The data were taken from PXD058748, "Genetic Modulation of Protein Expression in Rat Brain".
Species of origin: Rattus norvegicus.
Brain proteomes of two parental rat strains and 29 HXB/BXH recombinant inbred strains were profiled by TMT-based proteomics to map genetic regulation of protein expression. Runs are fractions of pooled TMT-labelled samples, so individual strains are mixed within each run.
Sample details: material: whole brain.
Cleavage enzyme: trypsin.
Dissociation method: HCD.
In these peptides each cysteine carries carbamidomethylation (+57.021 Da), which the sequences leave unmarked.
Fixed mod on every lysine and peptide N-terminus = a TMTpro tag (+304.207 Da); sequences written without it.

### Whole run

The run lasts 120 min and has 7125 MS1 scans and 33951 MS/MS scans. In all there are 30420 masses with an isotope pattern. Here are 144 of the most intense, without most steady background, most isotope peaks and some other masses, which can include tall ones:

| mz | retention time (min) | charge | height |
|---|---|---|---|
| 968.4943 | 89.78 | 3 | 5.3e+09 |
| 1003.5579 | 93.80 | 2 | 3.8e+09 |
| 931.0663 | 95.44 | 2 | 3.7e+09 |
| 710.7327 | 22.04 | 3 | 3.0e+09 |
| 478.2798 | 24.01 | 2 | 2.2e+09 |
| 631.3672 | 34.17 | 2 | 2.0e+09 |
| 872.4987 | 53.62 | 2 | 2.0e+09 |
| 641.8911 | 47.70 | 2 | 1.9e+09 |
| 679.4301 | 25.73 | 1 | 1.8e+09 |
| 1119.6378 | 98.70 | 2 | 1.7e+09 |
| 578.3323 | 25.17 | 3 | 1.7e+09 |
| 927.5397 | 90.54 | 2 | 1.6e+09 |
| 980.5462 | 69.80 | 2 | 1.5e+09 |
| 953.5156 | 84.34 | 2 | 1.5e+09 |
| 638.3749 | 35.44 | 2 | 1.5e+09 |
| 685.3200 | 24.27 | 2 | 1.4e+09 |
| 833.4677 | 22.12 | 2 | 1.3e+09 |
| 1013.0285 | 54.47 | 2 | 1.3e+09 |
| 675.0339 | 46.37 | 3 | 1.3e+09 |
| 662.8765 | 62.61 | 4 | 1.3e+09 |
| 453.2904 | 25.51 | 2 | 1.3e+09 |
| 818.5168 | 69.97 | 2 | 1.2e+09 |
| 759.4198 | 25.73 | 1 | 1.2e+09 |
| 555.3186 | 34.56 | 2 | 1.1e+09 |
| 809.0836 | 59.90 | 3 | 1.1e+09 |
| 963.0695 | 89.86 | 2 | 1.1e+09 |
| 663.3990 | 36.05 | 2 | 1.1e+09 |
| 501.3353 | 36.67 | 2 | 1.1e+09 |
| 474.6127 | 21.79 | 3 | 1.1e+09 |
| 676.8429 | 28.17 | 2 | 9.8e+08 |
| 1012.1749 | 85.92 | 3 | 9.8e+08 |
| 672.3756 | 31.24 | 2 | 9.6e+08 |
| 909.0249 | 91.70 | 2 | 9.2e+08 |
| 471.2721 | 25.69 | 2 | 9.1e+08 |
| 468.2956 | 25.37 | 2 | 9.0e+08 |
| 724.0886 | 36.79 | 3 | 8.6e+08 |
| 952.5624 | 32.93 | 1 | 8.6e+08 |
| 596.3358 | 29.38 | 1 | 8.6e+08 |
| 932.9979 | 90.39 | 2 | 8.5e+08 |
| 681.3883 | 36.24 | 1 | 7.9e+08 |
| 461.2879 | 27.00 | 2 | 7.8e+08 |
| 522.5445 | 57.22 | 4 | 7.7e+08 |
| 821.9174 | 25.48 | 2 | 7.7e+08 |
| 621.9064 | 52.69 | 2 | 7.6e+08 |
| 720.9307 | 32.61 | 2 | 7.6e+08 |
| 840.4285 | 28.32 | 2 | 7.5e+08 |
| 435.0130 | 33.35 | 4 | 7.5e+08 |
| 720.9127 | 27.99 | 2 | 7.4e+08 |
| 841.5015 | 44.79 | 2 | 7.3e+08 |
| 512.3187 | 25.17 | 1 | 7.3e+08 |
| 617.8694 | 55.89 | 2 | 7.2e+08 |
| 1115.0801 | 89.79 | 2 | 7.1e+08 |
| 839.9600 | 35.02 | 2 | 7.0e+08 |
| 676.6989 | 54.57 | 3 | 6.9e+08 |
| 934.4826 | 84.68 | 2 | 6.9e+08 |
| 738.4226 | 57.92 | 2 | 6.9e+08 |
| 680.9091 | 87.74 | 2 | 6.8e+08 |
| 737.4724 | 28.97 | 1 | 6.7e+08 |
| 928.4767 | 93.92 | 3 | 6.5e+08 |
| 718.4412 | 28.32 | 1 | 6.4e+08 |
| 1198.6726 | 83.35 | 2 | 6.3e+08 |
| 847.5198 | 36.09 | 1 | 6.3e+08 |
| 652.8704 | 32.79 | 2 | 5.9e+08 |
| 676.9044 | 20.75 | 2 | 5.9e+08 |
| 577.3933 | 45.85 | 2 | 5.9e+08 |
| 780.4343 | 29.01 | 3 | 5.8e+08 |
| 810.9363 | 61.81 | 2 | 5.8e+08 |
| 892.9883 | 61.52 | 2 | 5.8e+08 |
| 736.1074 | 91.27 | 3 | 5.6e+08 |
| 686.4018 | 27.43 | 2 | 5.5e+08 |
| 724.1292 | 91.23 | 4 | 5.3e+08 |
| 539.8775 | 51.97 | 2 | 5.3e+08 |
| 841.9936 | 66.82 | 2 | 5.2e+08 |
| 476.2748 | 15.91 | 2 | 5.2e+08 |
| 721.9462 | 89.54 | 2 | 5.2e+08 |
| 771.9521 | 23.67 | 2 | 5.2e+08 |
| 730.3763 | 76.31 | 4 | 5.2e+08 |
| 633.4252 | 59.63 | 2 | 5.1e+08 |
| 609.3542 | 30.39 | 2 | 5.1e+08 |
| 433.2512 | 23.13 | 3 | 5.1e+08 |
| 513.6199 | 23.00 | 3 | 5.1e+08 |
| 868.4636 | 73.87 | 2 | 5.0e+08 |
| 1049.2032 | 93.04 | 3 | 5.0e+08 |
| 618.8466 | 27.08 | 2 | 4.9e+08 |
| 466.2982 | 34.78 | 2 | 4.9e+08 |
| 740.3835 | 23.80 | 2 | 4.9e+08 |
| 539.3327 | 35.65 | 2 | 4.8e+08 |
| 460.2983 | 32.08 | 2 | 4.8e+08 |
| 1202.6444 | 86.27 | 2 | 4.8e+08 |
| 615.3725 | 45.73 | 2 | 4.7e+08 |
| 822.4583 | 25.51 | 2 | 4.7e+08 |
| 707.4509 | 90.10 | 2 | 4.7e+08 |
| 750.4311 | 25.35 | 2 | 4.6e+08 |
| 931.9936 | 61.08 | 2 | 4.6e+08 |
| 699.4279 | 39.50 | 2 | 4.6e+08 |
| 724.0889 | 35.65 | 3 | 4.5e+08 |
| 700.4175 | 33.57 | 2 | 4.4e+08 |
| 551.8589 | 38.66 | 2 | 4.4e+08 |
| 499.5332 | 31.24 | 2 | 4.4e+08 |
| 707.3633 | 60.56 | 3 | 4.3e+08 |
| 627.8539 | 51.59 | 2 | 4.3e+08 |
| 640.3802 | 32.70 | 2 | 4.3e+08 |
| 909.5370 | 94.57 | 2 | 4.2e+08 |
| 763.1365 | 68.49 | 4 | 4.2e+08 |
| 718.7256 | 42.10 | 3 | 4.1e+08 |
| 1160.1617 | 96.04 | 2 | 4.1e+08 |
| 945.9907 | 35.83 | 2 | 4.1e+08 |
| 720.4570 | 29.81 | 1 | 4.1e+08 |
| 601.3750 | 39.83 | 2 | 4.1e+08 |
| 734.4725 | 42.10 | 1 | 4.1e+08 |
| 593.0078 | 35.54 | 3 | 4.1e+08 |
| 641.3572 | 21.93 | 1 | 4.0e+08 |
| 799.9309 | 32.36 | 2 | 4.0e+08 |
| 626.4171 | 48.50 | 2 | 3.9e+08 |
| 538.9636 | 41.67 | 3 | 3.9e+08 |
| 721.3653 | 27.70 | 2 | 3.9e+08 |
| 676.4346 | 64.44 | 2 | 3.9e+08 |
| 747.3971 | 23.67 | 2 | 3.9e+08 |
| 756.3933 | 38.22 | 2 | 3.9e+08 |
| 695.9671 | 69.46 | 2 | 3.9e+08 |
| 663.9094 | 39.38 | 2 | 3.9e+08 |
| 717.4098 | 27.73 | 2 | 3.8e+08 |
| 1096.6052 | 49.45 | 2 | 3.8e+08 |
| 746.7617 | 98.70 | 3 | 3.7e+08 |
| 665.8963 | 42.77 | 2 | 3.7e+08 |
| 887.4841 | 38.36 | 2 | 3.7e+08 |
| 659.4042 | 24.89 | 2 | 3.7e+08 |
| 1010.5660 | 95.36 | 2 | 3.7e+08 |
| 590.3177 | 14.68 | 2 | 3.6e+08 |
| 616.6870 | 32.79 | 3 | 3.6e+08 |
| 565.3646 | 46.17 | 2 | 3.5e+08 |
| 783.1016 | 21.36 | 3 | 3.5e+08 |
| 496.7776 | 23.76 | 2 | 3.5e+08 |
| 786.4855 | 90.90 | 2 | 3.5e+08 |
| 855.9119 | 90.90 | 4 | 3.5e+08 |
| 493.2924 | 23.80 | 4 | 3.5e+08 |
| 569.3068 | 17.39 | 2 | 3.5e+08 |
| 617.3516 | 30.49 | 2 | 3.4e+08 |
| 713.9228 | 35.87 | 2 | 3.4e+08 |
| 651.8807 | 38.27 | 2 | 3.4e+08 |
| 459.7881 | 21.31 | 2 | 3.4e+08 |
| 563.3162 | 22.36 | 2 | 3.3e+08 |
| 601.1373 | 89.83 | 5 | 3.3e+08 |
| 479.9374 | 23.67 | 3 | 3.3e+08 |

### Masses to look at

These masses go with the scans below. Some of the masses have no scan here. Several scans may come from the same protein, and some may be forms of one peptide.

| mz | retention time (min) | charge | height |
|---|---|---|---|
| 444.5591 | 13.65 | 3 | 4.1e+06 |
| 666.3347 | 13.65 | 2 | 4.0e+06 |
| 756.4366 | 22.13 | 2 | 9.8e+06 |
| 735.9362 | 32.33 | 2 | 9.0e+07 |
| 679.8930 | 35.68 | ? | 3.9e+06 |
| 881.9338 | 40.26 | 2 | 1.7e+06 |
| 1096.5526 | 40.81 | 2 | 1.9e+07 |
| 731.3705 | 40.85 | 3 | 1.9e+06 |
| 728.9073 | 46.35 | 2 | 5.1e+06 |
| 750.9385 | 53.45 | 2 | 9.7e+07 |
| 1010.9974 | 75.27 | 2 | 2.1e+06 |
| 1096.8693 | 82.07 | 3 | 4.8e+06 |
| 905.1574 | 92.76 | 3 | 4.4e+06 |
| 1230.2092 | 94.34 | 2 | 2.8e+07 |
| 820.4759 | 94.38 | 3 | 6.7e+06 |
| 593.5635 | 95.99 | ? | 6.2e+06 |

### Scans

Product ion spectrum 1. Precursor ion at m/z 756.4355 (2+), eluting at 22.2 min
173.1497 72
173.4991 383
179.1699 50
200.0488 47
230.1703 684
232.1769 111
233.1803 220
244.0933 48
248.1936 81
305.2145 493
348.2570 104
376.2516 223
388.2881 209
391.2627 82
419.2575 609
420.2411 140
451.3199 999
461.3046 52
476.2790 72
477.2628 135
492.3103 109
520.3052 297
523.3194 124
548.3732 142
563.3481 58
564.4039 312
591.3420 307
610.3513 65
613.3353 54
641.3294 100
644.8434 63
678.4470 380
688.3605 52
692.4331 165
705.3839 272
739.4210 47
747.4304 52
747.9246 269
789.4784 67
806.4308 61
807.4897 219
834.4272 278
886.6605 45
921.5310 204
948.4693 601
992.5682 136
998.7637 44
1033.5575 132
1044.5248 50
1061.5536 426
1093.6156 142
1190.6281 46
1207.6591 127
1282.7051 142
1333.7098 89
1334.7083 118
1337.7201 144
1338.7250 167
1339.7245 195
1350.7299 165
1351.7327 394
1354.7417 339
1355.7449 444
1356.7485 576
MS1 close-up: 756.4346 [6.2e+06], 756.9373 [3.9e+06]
Ranked matches:
1. NTANENIK	0.99
Protein: Rho GTPase-activating protein 20 (Arhgap20, Q6REY9)
Fragment annotation: y1 (451.3199), y2 (564.4039), y3 (678.4470), y4 (807.4897), y5 (921.5310), y6 (992.5682), y7 (1093.6156), b1 (419.2575), b2 (520.3052), b3 (591.3420), b4 (705.3839), b5 (834.4272), b6 (948.4693), b7 (1061.5536), y4-H2O (789.4784), b4-NH3 (688.3605), b7-NH3 (1044.5248), a1 (391.2627), a2 (492.3103), a3 (563.3481), a5 (806.4308), a7 (1033.5575), precursor-H2O++ (747.4304), precursor-NH3++ (747.9246), internal-NE (244.0933), intact tag (305.2145)

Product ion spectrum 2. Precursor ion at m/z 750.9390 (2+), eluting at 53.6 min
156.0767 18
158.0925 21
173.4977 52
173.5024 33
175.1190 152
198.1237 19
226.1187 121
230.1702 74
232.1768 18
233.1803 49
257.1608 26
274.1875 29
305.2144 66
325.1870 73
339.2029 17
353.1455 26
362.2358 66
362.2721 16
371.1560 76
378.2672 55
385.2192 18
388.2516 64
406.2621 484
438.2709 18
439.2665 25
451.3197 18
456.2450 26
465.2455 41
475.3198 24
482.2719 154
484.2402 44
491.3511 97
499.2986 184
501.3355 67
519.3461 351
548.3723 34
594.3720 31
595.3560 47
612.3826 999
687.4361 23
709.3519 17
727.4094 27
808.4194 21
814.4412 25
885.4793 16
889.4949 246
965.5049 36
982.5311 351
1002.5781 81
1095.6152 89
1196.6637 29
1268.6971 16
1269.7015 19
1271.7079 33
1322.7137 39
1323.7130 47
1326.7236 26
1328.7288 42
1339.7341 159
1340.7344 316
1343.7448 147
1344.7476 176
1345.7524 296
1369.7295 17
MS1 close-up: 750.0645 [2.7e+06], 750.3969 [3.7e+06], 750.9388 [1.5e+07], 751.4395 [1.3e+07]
Ranked matches:
1. TIPASDLPQVR	0.99
Protein: Unconventional myosin-Id (Myo1d, Q63357)
Fragment annotation: y1 (175.1190), y2 (274.1875), y4 (499.2986), y5 (612.3826), y6 (727.4094), y7 (814.4412), y8 (885.4793), y9 (982.5311), y10 (1095.6152), b1 (406.2621), b2 (519.3461), b4 (687.4361), b6 (889.4949), b7 (1002.5781), y1-NH3 (158.0925), y2-NH3 (257.1608), y3-NH3 (385.2192), y4-NH3 (482.2719), y5-NH3 (595.3560), y9-NH3 (965.5049), b2-H2O (501.3355), a1 (378.2672), a2 (491.3511), internal-PQ-CO (198.1237), internal-PQ (226.1187), internal-PQV (325.1870), internal-LPQ (339.2029), internal-PASD (371.1560), internal-LPQV (438.2709), internal-PASDL (484.2402), intact tag (305.2144)

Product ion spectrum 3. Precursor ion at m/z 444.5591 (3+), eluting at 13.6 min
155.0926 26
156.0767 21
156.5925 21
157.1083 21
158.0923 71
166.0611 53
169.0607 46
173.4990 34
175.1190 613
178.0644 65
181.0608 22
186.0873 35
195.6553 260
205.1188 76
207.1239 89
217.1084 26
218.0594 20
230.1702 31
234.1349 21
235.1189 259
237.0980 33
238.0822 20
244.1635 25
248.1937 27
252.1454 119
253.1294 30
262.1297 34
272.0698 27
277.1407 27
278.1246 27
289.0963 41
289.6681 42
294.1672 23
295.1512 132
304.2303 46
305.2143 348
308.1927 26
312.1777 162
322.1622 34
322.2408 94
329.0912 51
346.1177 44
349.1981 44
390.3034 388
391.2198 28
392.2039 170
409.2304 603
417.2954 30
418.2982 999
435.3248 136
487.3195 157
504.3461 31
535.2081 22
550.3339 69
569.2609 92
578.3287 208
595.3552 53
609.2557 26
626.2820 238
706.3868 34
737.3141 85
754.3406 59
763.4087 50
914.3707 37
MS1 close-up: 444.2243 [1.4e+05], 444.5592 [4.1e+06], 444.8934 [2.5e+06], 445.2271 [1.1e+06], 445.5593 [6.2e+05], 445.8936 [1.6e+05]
Ranked matches:
1. ICQGCPHR	0.99
Protein: ubiquitinyl hydrolase 1 (Usp9x, A0A0G2K2C7)
Fragment annotation: y1 (175.1190), y2 (312.1777), y2++ (156.5925), y3 (409.2304), y3++ (205.1188), y4 (569.2609), y5 (626.2820), y6 (754.3406), y7 (914.3707), b1 (418.2982), b2 (578.3287), b3 (706.3868), b4 (763.4087), y1-H2O (157.1083), y1-NH3 (158.0923), y2-H2O (294.1672), y2-NH3 (295.1512), y3-H2O (391.2198), y3-NH3 (392.2039), y5-NH3 (609.2557), y6-NH3 (737.3141), a1 (390.3034), a2 (550.3339), internal-QG (186.0873), internal-PH-CO (207.1239), internal-GC (218.0594), internal-PH (235.1189), internal-CQ (289.0963), internal-CQG (346.1177), intact tag (305.2143)

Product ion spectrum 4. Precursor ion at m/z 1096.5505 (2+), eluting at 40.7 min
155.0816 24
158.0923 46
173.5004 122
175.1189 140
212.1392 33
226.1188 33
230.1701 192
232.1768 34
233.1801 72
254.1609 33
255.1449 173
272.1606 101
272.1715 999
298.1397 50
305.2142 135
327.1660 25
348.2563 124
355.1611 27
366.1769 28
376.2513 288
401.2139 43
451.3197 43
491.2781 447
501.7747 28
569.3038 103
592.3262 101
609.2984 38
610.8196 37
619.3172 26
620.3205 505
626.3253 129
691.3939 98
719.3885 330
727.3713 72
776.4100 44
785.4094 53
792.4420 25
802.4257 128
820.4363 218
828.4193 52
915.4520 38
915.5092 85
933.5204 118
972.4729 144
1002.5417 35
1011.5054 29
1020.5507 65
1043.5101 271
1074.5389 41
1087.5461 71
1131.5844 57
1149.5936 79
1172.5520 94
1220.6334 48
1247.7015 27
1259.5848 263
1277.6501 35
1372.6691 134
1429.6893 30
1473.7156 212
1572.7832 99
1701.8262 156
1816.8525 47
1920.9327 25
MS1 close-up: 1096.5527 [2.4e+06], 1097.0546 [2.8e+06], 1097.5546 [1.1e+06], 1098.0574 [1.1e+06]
Ranked matches:
1. ADEVTLSEAGSTTGPAEPR	0.99
Protein: Paralemmin-1 (Palm, Q920Q0)
Fragment annotation: y1 (175.1189), y2 (272.1715), y3 (401.2139), y5 (569.3038), y6 (626.3253), y7 (727.3713), y8 (828.4193), y9 (915.4520), y10 (972.4729), y11 (1043.5101), y12 (1172.5520), y13 (1259.5848), y14 (1372.6691), y15 (1473.7156), y16 (1572.7832), y17 (1701.8262), y18 (1816.8525), b1 (376.2513), b2 (491.2781), b3 (620.3205), b4 (719.3885), b5 (820.4363), b6 (933.5204), b7 (1020.5507), b8 (1149.5936), b9 (1220.6334), b10 (1277.6501), b17 (1920.9327), y1-NH3 (158.0923), y2-H2O (254.1609), y2-NH3 (255.1449), y6-NH3 (609.2984), b5-H2O (802.4257), b6-H2O (915.5092), b7-H2O (1002.5417), b8-H2O (1131.5844), a1 (348.2563), a3 (592.3262), a4 (691.3939), a5 (792.4420), precursor-H2O++ (1087.5461), internal-GP (155.0816), internal-GPA (226.1188), internal-PAE (298.1397), internal-TGPA (327.1660), internal-GPAE (355.1611), intact tag (305.2142)

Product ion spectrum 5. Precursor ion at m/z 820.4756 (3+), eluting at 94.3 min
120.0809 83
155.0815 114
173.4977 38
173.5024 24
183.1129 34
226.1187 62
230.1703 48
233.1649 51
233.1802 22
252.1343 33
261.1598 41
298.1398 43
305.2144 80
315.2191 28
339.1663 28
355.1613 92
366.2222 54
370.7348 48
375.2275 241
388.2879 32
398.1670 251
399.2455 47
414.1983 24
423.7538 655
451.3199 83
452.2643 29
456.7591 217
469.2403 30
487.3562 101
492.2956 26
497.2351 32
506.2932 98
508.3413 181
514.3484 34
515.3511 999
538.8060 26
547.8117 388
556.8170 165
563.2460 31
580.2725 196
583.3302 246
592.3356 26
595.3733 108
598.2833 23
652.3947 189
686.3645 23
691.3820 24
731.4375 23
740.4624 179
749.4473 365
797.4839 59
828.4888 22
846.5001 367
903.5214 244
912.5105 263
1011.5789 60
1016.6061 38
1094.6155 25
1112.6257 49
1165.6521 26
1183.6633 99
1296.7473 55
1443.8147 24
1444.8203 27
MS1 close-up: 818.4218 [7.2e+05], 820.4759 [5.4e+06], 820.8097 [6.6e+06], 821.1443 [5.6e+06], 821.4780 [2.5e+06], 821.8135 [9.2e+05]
Ranked matches:
1. PLPQGDVTALFLGPPGSGK	0.99
Protein: Immunity-related GTPase Q (Irgq, A0ABK0M2S5)
Fragment annotation: y1 (451.3199), y2 (508.3413), y3 (595.3733), y4 (652.3947), y5 (749.4473), y5++ (375.2275), y6 (846.5001), y6++ (423.7538), y7 (903.5214), y7++ (452.2643), y8 (1016.6061), b2 (515.3511), b4 (740.4624), b5 (797.4839), b6 (912.5105), b7 (1011.5789), b8 (1112.6257), b9 (1183.6633), b10 (1296.7473), b11 (1443.8147), y5-H2O (731.4375), y5-H2O++ (366.2222), y6-H2O (828.4888), b8-H2O (1094.6155), b9-H2O (1165.6521), a2 (487.3562), internal-GP (155.0815), internal-PQ (226.1187), internal-LF-CO (233.1649), internal-GPP (252.1343), internal-LF (261.1598), internal-PPGS (339.1663), internal-PQGD (398.1670), internal-PQGDV (497.2351), internal-PQGDVT (598.2833), Imm-F (120.0809), intact tag (305.2144), b11 isotope (1444.8203)

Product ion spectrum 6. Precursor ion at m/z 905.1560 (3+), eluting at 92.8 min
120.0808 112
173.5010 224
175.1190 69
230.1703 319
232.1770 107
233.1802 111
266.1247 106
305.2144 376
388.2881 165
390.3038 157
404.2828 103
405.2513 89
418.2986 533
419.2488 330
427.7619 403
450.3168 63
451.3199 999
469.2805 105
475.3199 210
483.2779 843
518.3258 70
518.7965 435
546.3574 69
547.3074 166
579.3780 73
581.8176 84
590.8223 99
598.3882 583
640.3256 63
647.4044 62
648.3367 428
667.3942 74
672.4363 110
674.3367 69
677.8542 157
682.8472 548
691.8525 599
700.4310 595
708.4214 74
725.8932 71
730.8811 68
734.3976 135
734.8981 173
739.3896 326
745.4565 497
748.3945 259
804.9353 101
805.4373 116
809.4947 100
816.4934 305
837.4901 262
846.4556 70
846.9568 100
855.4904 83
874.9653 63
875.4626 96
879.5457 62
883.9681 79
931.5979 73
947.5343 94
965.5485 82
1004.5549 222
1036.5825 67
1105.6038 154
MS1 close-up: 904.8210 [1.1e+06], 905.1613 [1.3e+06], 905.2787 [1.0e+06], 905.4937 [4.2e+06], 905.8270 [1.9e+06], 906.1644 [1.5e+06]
Ranked matches:
1. IGPQHQAGSDSLLTGMAFFK	0.99
Protein: poly(A)-specific ribonuclease (Cnot7, A0ABZ3NNN6)
Fragment annotation: y1 (451.3199), y2 (598.3882), y3 (745.4565), y4 (816.4934), y5 (947.5343), y6 (1004.5549), y7 (1105.6038), y14++ (874.9653), b1 (418.2986), b2 (475.3199), b4 (700.4310), b5 (837.4901), b5++ (419.2488), b6 (965.5485), b6++ (483.2779), b7 (1036.5825), b7++ (518.7965), b8++ (547.3074), b9++ (590.8223), b10++ (648.3367), b11++ (691.8525), b12++ (748.3945), b13++ (804.9353), b15++ (883.9681), b9-H2O++ (581.8176), b11-H2O++ (682.8472), b12-H2O++ (739.3896), b14-H2O++ (846.4556), b15-NH3++ (875.4626), a1 (390.3038), a4 (672.4363), a5 (809.4947), internal-QH (266.1247), Imm-F (120.0808), intact tag (305.2144), b13++ isotope (805.4373), b14-H2O++ isotope (846.9568)

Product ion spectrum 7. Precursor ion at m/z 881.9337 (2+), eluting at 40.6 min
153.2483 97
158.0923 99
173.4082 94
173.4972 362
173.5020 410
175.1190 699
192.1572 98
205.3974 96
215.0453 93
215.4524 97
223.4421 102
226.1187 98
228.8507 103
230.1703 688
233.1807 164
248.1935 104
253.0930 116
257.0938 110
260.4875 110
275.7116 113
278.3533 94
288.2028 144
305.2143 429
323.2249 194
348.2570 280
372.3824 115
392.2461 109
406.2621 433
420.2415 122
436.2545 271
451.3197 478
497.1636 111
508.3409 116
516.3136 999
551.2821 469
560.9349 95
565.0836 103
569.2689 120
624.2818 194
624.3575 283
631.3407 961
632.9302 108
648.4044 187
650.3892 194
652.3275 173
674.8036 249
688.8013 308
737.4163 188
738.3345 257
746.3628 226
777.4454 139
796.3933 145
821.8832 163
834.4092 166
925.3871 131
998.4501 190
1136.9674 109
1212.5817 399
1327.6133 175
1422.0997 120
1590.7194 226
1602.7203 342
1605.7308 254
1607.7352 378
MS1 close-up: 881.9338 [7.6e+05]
Ranked matches:
1. MDTIDHDDEVIR	0.99
Protein: ubiquitinyl hydrolase 1 (Usp9x, A0A0G2K2C7)
Fragment annotation: y1 (175.1190), y2 (288.2028), y4 (516.3136), y5 (631.3407), y6 (746.3628), y8 (998.4501), y10 (1212.5817), y11 (1327.6133), b1 (436.2545), b2 (551.2821), b3 (652.3275), b8++ (624.2818), b9++ (688.8013), b10++ (738.3345), y1-NH3 (158.0923), internal-HDDE (497.1636), intact tag (305.2143)

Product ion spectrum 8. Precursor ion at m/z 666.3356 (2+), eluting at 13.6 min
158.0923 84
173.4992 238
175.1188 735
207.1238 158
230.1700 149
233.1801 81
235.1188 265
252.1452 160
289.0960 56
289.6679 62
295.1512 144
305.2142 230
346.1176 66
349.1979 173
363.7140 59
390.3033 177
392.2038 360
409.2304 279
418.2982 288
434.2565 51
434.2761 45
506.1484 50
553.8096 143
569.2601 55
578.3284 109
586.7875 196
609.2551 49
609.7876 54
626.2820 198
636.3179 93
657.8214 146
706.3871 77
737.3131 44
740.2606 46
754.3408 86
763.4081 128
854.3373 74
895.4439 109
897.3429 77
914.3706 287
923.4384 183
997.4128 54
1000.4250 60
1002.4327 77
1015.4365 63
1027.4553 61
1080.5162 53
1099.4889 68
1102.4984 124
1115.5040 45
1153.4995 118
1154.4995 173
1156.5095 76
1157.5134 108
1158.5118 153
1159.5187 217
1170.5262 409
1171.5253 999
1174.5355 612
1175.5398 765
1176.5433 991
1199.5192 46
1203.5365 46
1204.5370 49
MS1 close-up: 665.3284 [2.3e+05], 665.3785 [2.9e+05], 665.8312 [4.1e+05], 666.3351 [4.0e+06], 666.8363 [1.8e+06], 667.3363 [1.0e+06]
Same neutral mass as scan 3, at another charge and at about the same time. Shared peaks include scan 3's b3, b4, y1, y3, y4, y5, y6 and y7.
Ranked matches:
1. ICQGCPHR	0.99
Protein: ubiquitinyl hydrolase 1 (Usp9x, A0A0G2K2C7)
Fragment annotation: y1 (175.1188), y3 (409.2304), y4 (569.2601), y5 (626.2820), y6 (754.3408), y7 (914.3706), b1 (418.2982), b2 (578.3284), b3 (706.3871), b4 (763.4081), b5 (923.4384), y1-NH3 (158.0923), y2-NH3 (295.1512), y3-NH3 (392.2038), y5-NH3 (609.2551), y6-NH3 (737.3131), y7-NH3 (897.3429), a1 (390.3033), a5 (895.4439), precursor-NH3++ (657.8214), internal-CQG (346.1176), internal-CQGC (506.1484), intact tag (305.2142)

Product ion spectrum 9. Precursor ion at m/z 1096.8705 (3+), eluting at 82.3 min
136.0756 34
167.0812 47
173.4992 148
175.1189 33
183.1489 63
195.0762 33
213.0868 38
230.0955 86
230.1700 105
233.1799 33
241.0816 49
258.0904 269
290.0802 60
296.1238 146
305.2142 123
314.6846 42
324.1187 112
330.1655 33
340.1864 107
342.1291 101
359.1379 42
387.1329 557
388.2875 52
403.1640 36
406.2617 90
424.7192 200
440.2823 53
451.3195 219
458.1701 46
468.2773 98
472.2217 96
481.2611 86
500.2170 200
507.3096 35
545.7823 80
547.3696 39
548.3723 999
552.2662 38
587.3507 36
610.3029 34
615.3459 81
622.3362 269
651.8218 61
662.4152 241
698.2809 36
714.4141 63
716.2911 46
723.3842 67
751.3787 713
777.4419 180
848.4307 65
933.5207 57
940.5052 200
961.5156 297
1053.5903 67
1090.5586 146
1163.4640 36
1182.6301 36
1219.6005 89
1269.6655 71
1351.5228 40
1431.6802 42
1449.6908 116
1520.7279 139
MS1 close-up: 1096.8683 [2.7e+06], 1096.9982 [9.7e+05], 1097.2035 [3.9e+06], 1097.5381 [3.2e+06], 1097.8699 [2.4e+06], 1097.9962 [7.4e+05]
Ranked matches:
1. TTDEPIEETEAPCEISELYDNPK	0.99
Protein: Opalin (Opalin, A0ABK0LHC2)
Fragment annotation: y1 (451.3195), y2 (548.3723), y3 (662.4152), y4 (777.4419), y5 (940.5052), y6 (1053.5903), y7 (1182.6301), y8 (1269.6655), b1 (406.2617), b2 (507.3096), b3 (622.3362), b4 (751.3787), b5 (848.4307), b6 (961.5156), b7 (1090.5586), b8 (1219.6005), b10 (1449.6908), b11 (1520.7279), b10-H2O (1431.6802), a4 (723.3842), a6 (933.5207), internal-PC-CO (230.0955), internal-PC (258.0904), internal-CE (290.0802), internal-DEP-H2O (324.1187), internal-EIS (330.1655), internal-EPI (340.1864), internal-DEP (342.1291), internal-PCE (387.1329), internal-CEI (403.1640), internal-EAPC (458.1701), internal-PCEI (500.2170), internal-PCEISE (716.2911), Imm-Y (136.0756), intact tag (305.2142)

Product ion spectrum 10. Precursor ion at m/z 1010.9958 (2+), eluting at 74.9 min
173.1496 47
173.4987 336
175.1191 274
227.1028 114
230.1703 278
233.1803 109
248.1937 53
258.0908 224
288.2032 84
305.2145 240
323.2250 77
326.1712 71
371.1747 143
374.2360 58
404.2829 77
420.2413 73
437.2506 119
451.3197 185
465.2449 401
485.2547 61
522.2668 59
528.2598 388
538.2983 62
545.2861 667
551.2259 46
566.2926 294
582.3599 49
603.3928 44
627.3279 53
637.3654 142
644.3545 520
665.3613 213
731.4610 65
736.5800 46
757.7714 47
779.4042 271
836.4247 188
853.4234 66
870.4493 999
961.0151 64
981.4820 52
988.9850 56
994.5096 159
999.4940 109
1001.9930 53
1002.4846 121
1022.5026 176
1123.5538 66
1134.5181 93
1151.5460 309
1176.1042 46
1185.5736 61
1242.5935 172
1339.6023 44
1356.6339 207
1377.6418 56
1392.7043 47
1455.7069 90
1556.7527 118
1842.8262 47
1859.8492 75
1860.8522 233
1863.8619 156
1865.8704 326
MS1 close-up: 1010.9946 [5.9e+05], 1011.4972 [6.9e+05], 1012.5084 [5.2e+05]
Ranked matches:
1. CTVNGWEPEVPCLR	0.99
Protein: Complement factor H (Cfh, Q91YB6)
Fragment annotation: y1 (175.1191), y2 (288.2032), y4 (545.2861), y5 (644.3545), y7 (870.4493), y8 (999.4940), y9 (1185.5736), y10 (1242.5935), y11 (1356.6339), y12 (1455.7069), y13 (1556.7527), b1 (465.2449), b2 (566.2926), b3 (665.3613), b4 (779.4042), b5 (836.4247), b6 (1022.5026), b7 (1151.5460), b9 (1377.6418), y4-NH3 (528.2598), y5-NH3 (627.3279), y7-NH3 (853.4234), y8-H2O (981.4820), y11-NH3 (1339.6023), b7-NH3 (1134.5181), a1 (437.2506), a2 (538.2983), a3 (637.3654), a6 (994.5096), a7 (1123.5538), precursor-H2O++ (1001.9930), precursor-NH3++ (1002.4846), internal-EP (227.1028), internal-PC (258.0908), internal-PEV (326.1712), internal-PCL (371.1747), intact tag (305.2145)

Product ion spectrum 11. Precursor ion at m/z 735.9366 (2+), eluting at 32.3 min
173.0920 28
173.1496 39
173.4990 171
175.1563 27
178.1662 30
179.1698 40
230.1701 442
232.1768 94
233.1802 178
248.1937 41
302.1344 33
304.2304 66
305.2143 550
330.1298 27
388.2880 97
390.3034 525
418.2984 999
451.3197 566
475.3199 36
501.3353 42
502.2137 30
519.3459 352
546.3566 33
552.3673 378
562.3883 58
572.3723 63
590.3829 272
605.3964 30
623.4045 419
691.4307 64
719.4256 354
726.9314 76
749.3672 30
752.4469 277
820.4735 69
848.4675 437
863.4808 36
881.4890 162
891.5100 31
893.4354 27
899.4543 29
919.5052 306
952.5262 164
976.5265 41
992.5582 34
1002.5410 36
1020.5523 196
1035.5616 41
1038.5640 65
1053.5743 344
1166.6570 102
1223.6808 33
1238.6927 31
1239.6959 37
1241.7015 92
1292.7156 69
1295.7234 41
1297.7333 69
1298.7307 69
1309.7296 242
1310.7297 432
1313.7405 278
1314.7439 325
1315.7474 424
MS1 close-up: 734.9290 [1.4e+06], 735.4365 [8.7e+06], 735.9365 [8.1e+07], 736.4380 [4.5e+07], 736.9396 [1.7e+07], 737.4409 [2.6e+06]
Ranked matches:
1. ITAEEATK	0.99
Protein: ATP-dependent 6-phosphofructokinase (Pfkm, A0A0G2KBC7)
Fragment annotation: y1 (451.3197), y2 (552.3673), y3 (623.4045), y4 (752.4469), y5 (881.4890), y6 (952.5262), y7 (1053.5743), b1 (418.2984), b2 (519.3459), b3 (590.3829), b4 (719.4256), b5 (848.4675), b6 (919.5052), b7 (1020.5523), y3-H2O (605.3964), y5-H2O (863.4808), y7-H2O (1035.5616), b2-H2O (501.3353), b3-H2O (572.3723), b7-H2O (1002.5410), a1 (390.3034), a3 (562.3883), a4 (691.4307), a5 (820.4735), a6 (891.5100), a7 (992.5582), precursor-H2O++ (726.9314), internal-TA (173.0920), internal-TAE (302.1344), internal-AEE (330.1298), intact tag (305.2143)

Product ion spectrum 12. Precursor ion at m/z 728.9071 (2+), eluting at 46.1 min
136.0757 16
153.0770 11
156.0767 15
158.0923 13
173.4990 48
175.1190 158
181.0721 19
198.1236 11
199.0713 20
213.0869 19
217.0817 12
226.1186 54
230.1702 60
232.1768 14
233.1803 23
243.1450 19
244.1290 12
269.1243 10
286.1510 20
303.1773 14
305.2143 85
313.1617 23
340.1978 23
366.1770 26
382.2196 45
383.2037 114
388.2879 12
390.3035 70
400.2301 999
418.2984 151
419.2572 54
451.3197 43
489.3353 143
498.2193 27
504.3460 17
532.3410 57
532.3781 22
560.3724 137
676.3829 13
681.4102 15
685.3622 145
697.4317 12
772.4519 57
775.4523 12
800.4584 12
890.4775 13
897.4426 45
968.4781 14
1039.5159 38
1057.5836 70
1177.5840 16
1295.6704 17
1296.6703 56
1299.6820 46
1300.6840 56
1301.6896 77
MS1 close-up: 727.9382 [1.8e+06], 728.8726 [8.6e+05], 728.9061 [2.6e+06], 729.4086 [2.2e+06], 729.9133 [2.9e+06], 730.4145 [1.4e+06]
Ranked matches:
1. LAAPDLGDPQR	0.99
Protein: PRA1 family protein (Praf2, A0A0G2JTX2)
Fragment annotation: y1 (175.1190), y2 (303.1773), y3 (400.2301), y6 (685.3622), y8 (897.4426), y9 (968.4781), y10 (1039.5159), b1 (418.2984), b2 (489.3353), b3 (560.3724), b5 (772.4519), b8 (1057.5836), y1-NH3 (158.0923), y2-NH3 (286.1510), y3-H2O (382.2196), y3-NH3 (383.2037), a1 (390.3035), a3 (532.3781), internal-PQ-CO (198.1236), internal-PD (213.0869), internal-PQ (226.1186), internal-PDLGD (498.2193), intact tag (305.2143)

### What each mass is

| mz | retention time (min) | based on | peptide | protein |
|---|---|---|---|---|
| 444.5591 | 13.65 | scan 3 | ICQGCPHR | Usp9x |
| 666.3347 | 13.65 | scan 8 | ICQGCPHR | Usp9x |
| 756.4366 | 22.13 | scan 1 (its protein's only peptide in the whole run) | NTANENIK | Arhgap20 (rests on one peptide) |
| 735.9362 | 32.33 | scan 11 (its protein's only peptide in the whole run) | ITAEEATK | Pfkm (rests on one peptide) |
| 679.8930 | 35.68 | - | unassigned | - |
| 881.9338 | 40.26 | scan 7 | MDTIDHDDEVIR | Usp9x |
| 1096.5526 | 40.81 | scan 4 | ADEVTLSEAGSTTGPAEPR | Palm |
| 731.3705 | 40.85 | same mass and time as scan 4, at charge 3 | ADEVTLSEAGSTTGPAEPR | Palm |
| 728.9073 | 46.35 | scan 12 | LAAPDLGDPQR | Praf2 |
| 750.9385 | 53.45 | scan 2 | TIPASDLPQVR | Myo1d |
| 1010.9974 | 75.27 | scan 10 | CTVNGWEPEVPCLR | Cfh |
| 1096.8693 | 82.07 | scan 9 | TTDEPIEETEAPCEISELYDNPK | Opalin |
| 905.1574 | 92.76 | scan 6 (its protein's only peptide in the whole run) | IGPQHQAGSDSLLTGMAFFK | Cnot7 (rests on one peptide) |
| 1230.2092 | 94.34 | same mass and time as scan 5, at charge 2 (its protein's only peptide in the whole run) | PLPQGDVTALFLGPPGSGK | Irgq (rests on one peptide) |
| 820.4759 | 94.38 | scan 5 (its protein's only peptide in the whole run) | PLPQGDVTALFLGPPGSGK | Irgq (rests on one peptide) |
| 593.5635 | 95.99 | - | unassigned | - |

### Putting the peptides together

- Scans 3, 7 and 8: 2 peptides of ubiquitinyl hydrolase 1 (Usp9x, A0A0G2K2C7). These scans cover residues 1728-1735 and 1961-1972 of its 2559 residues.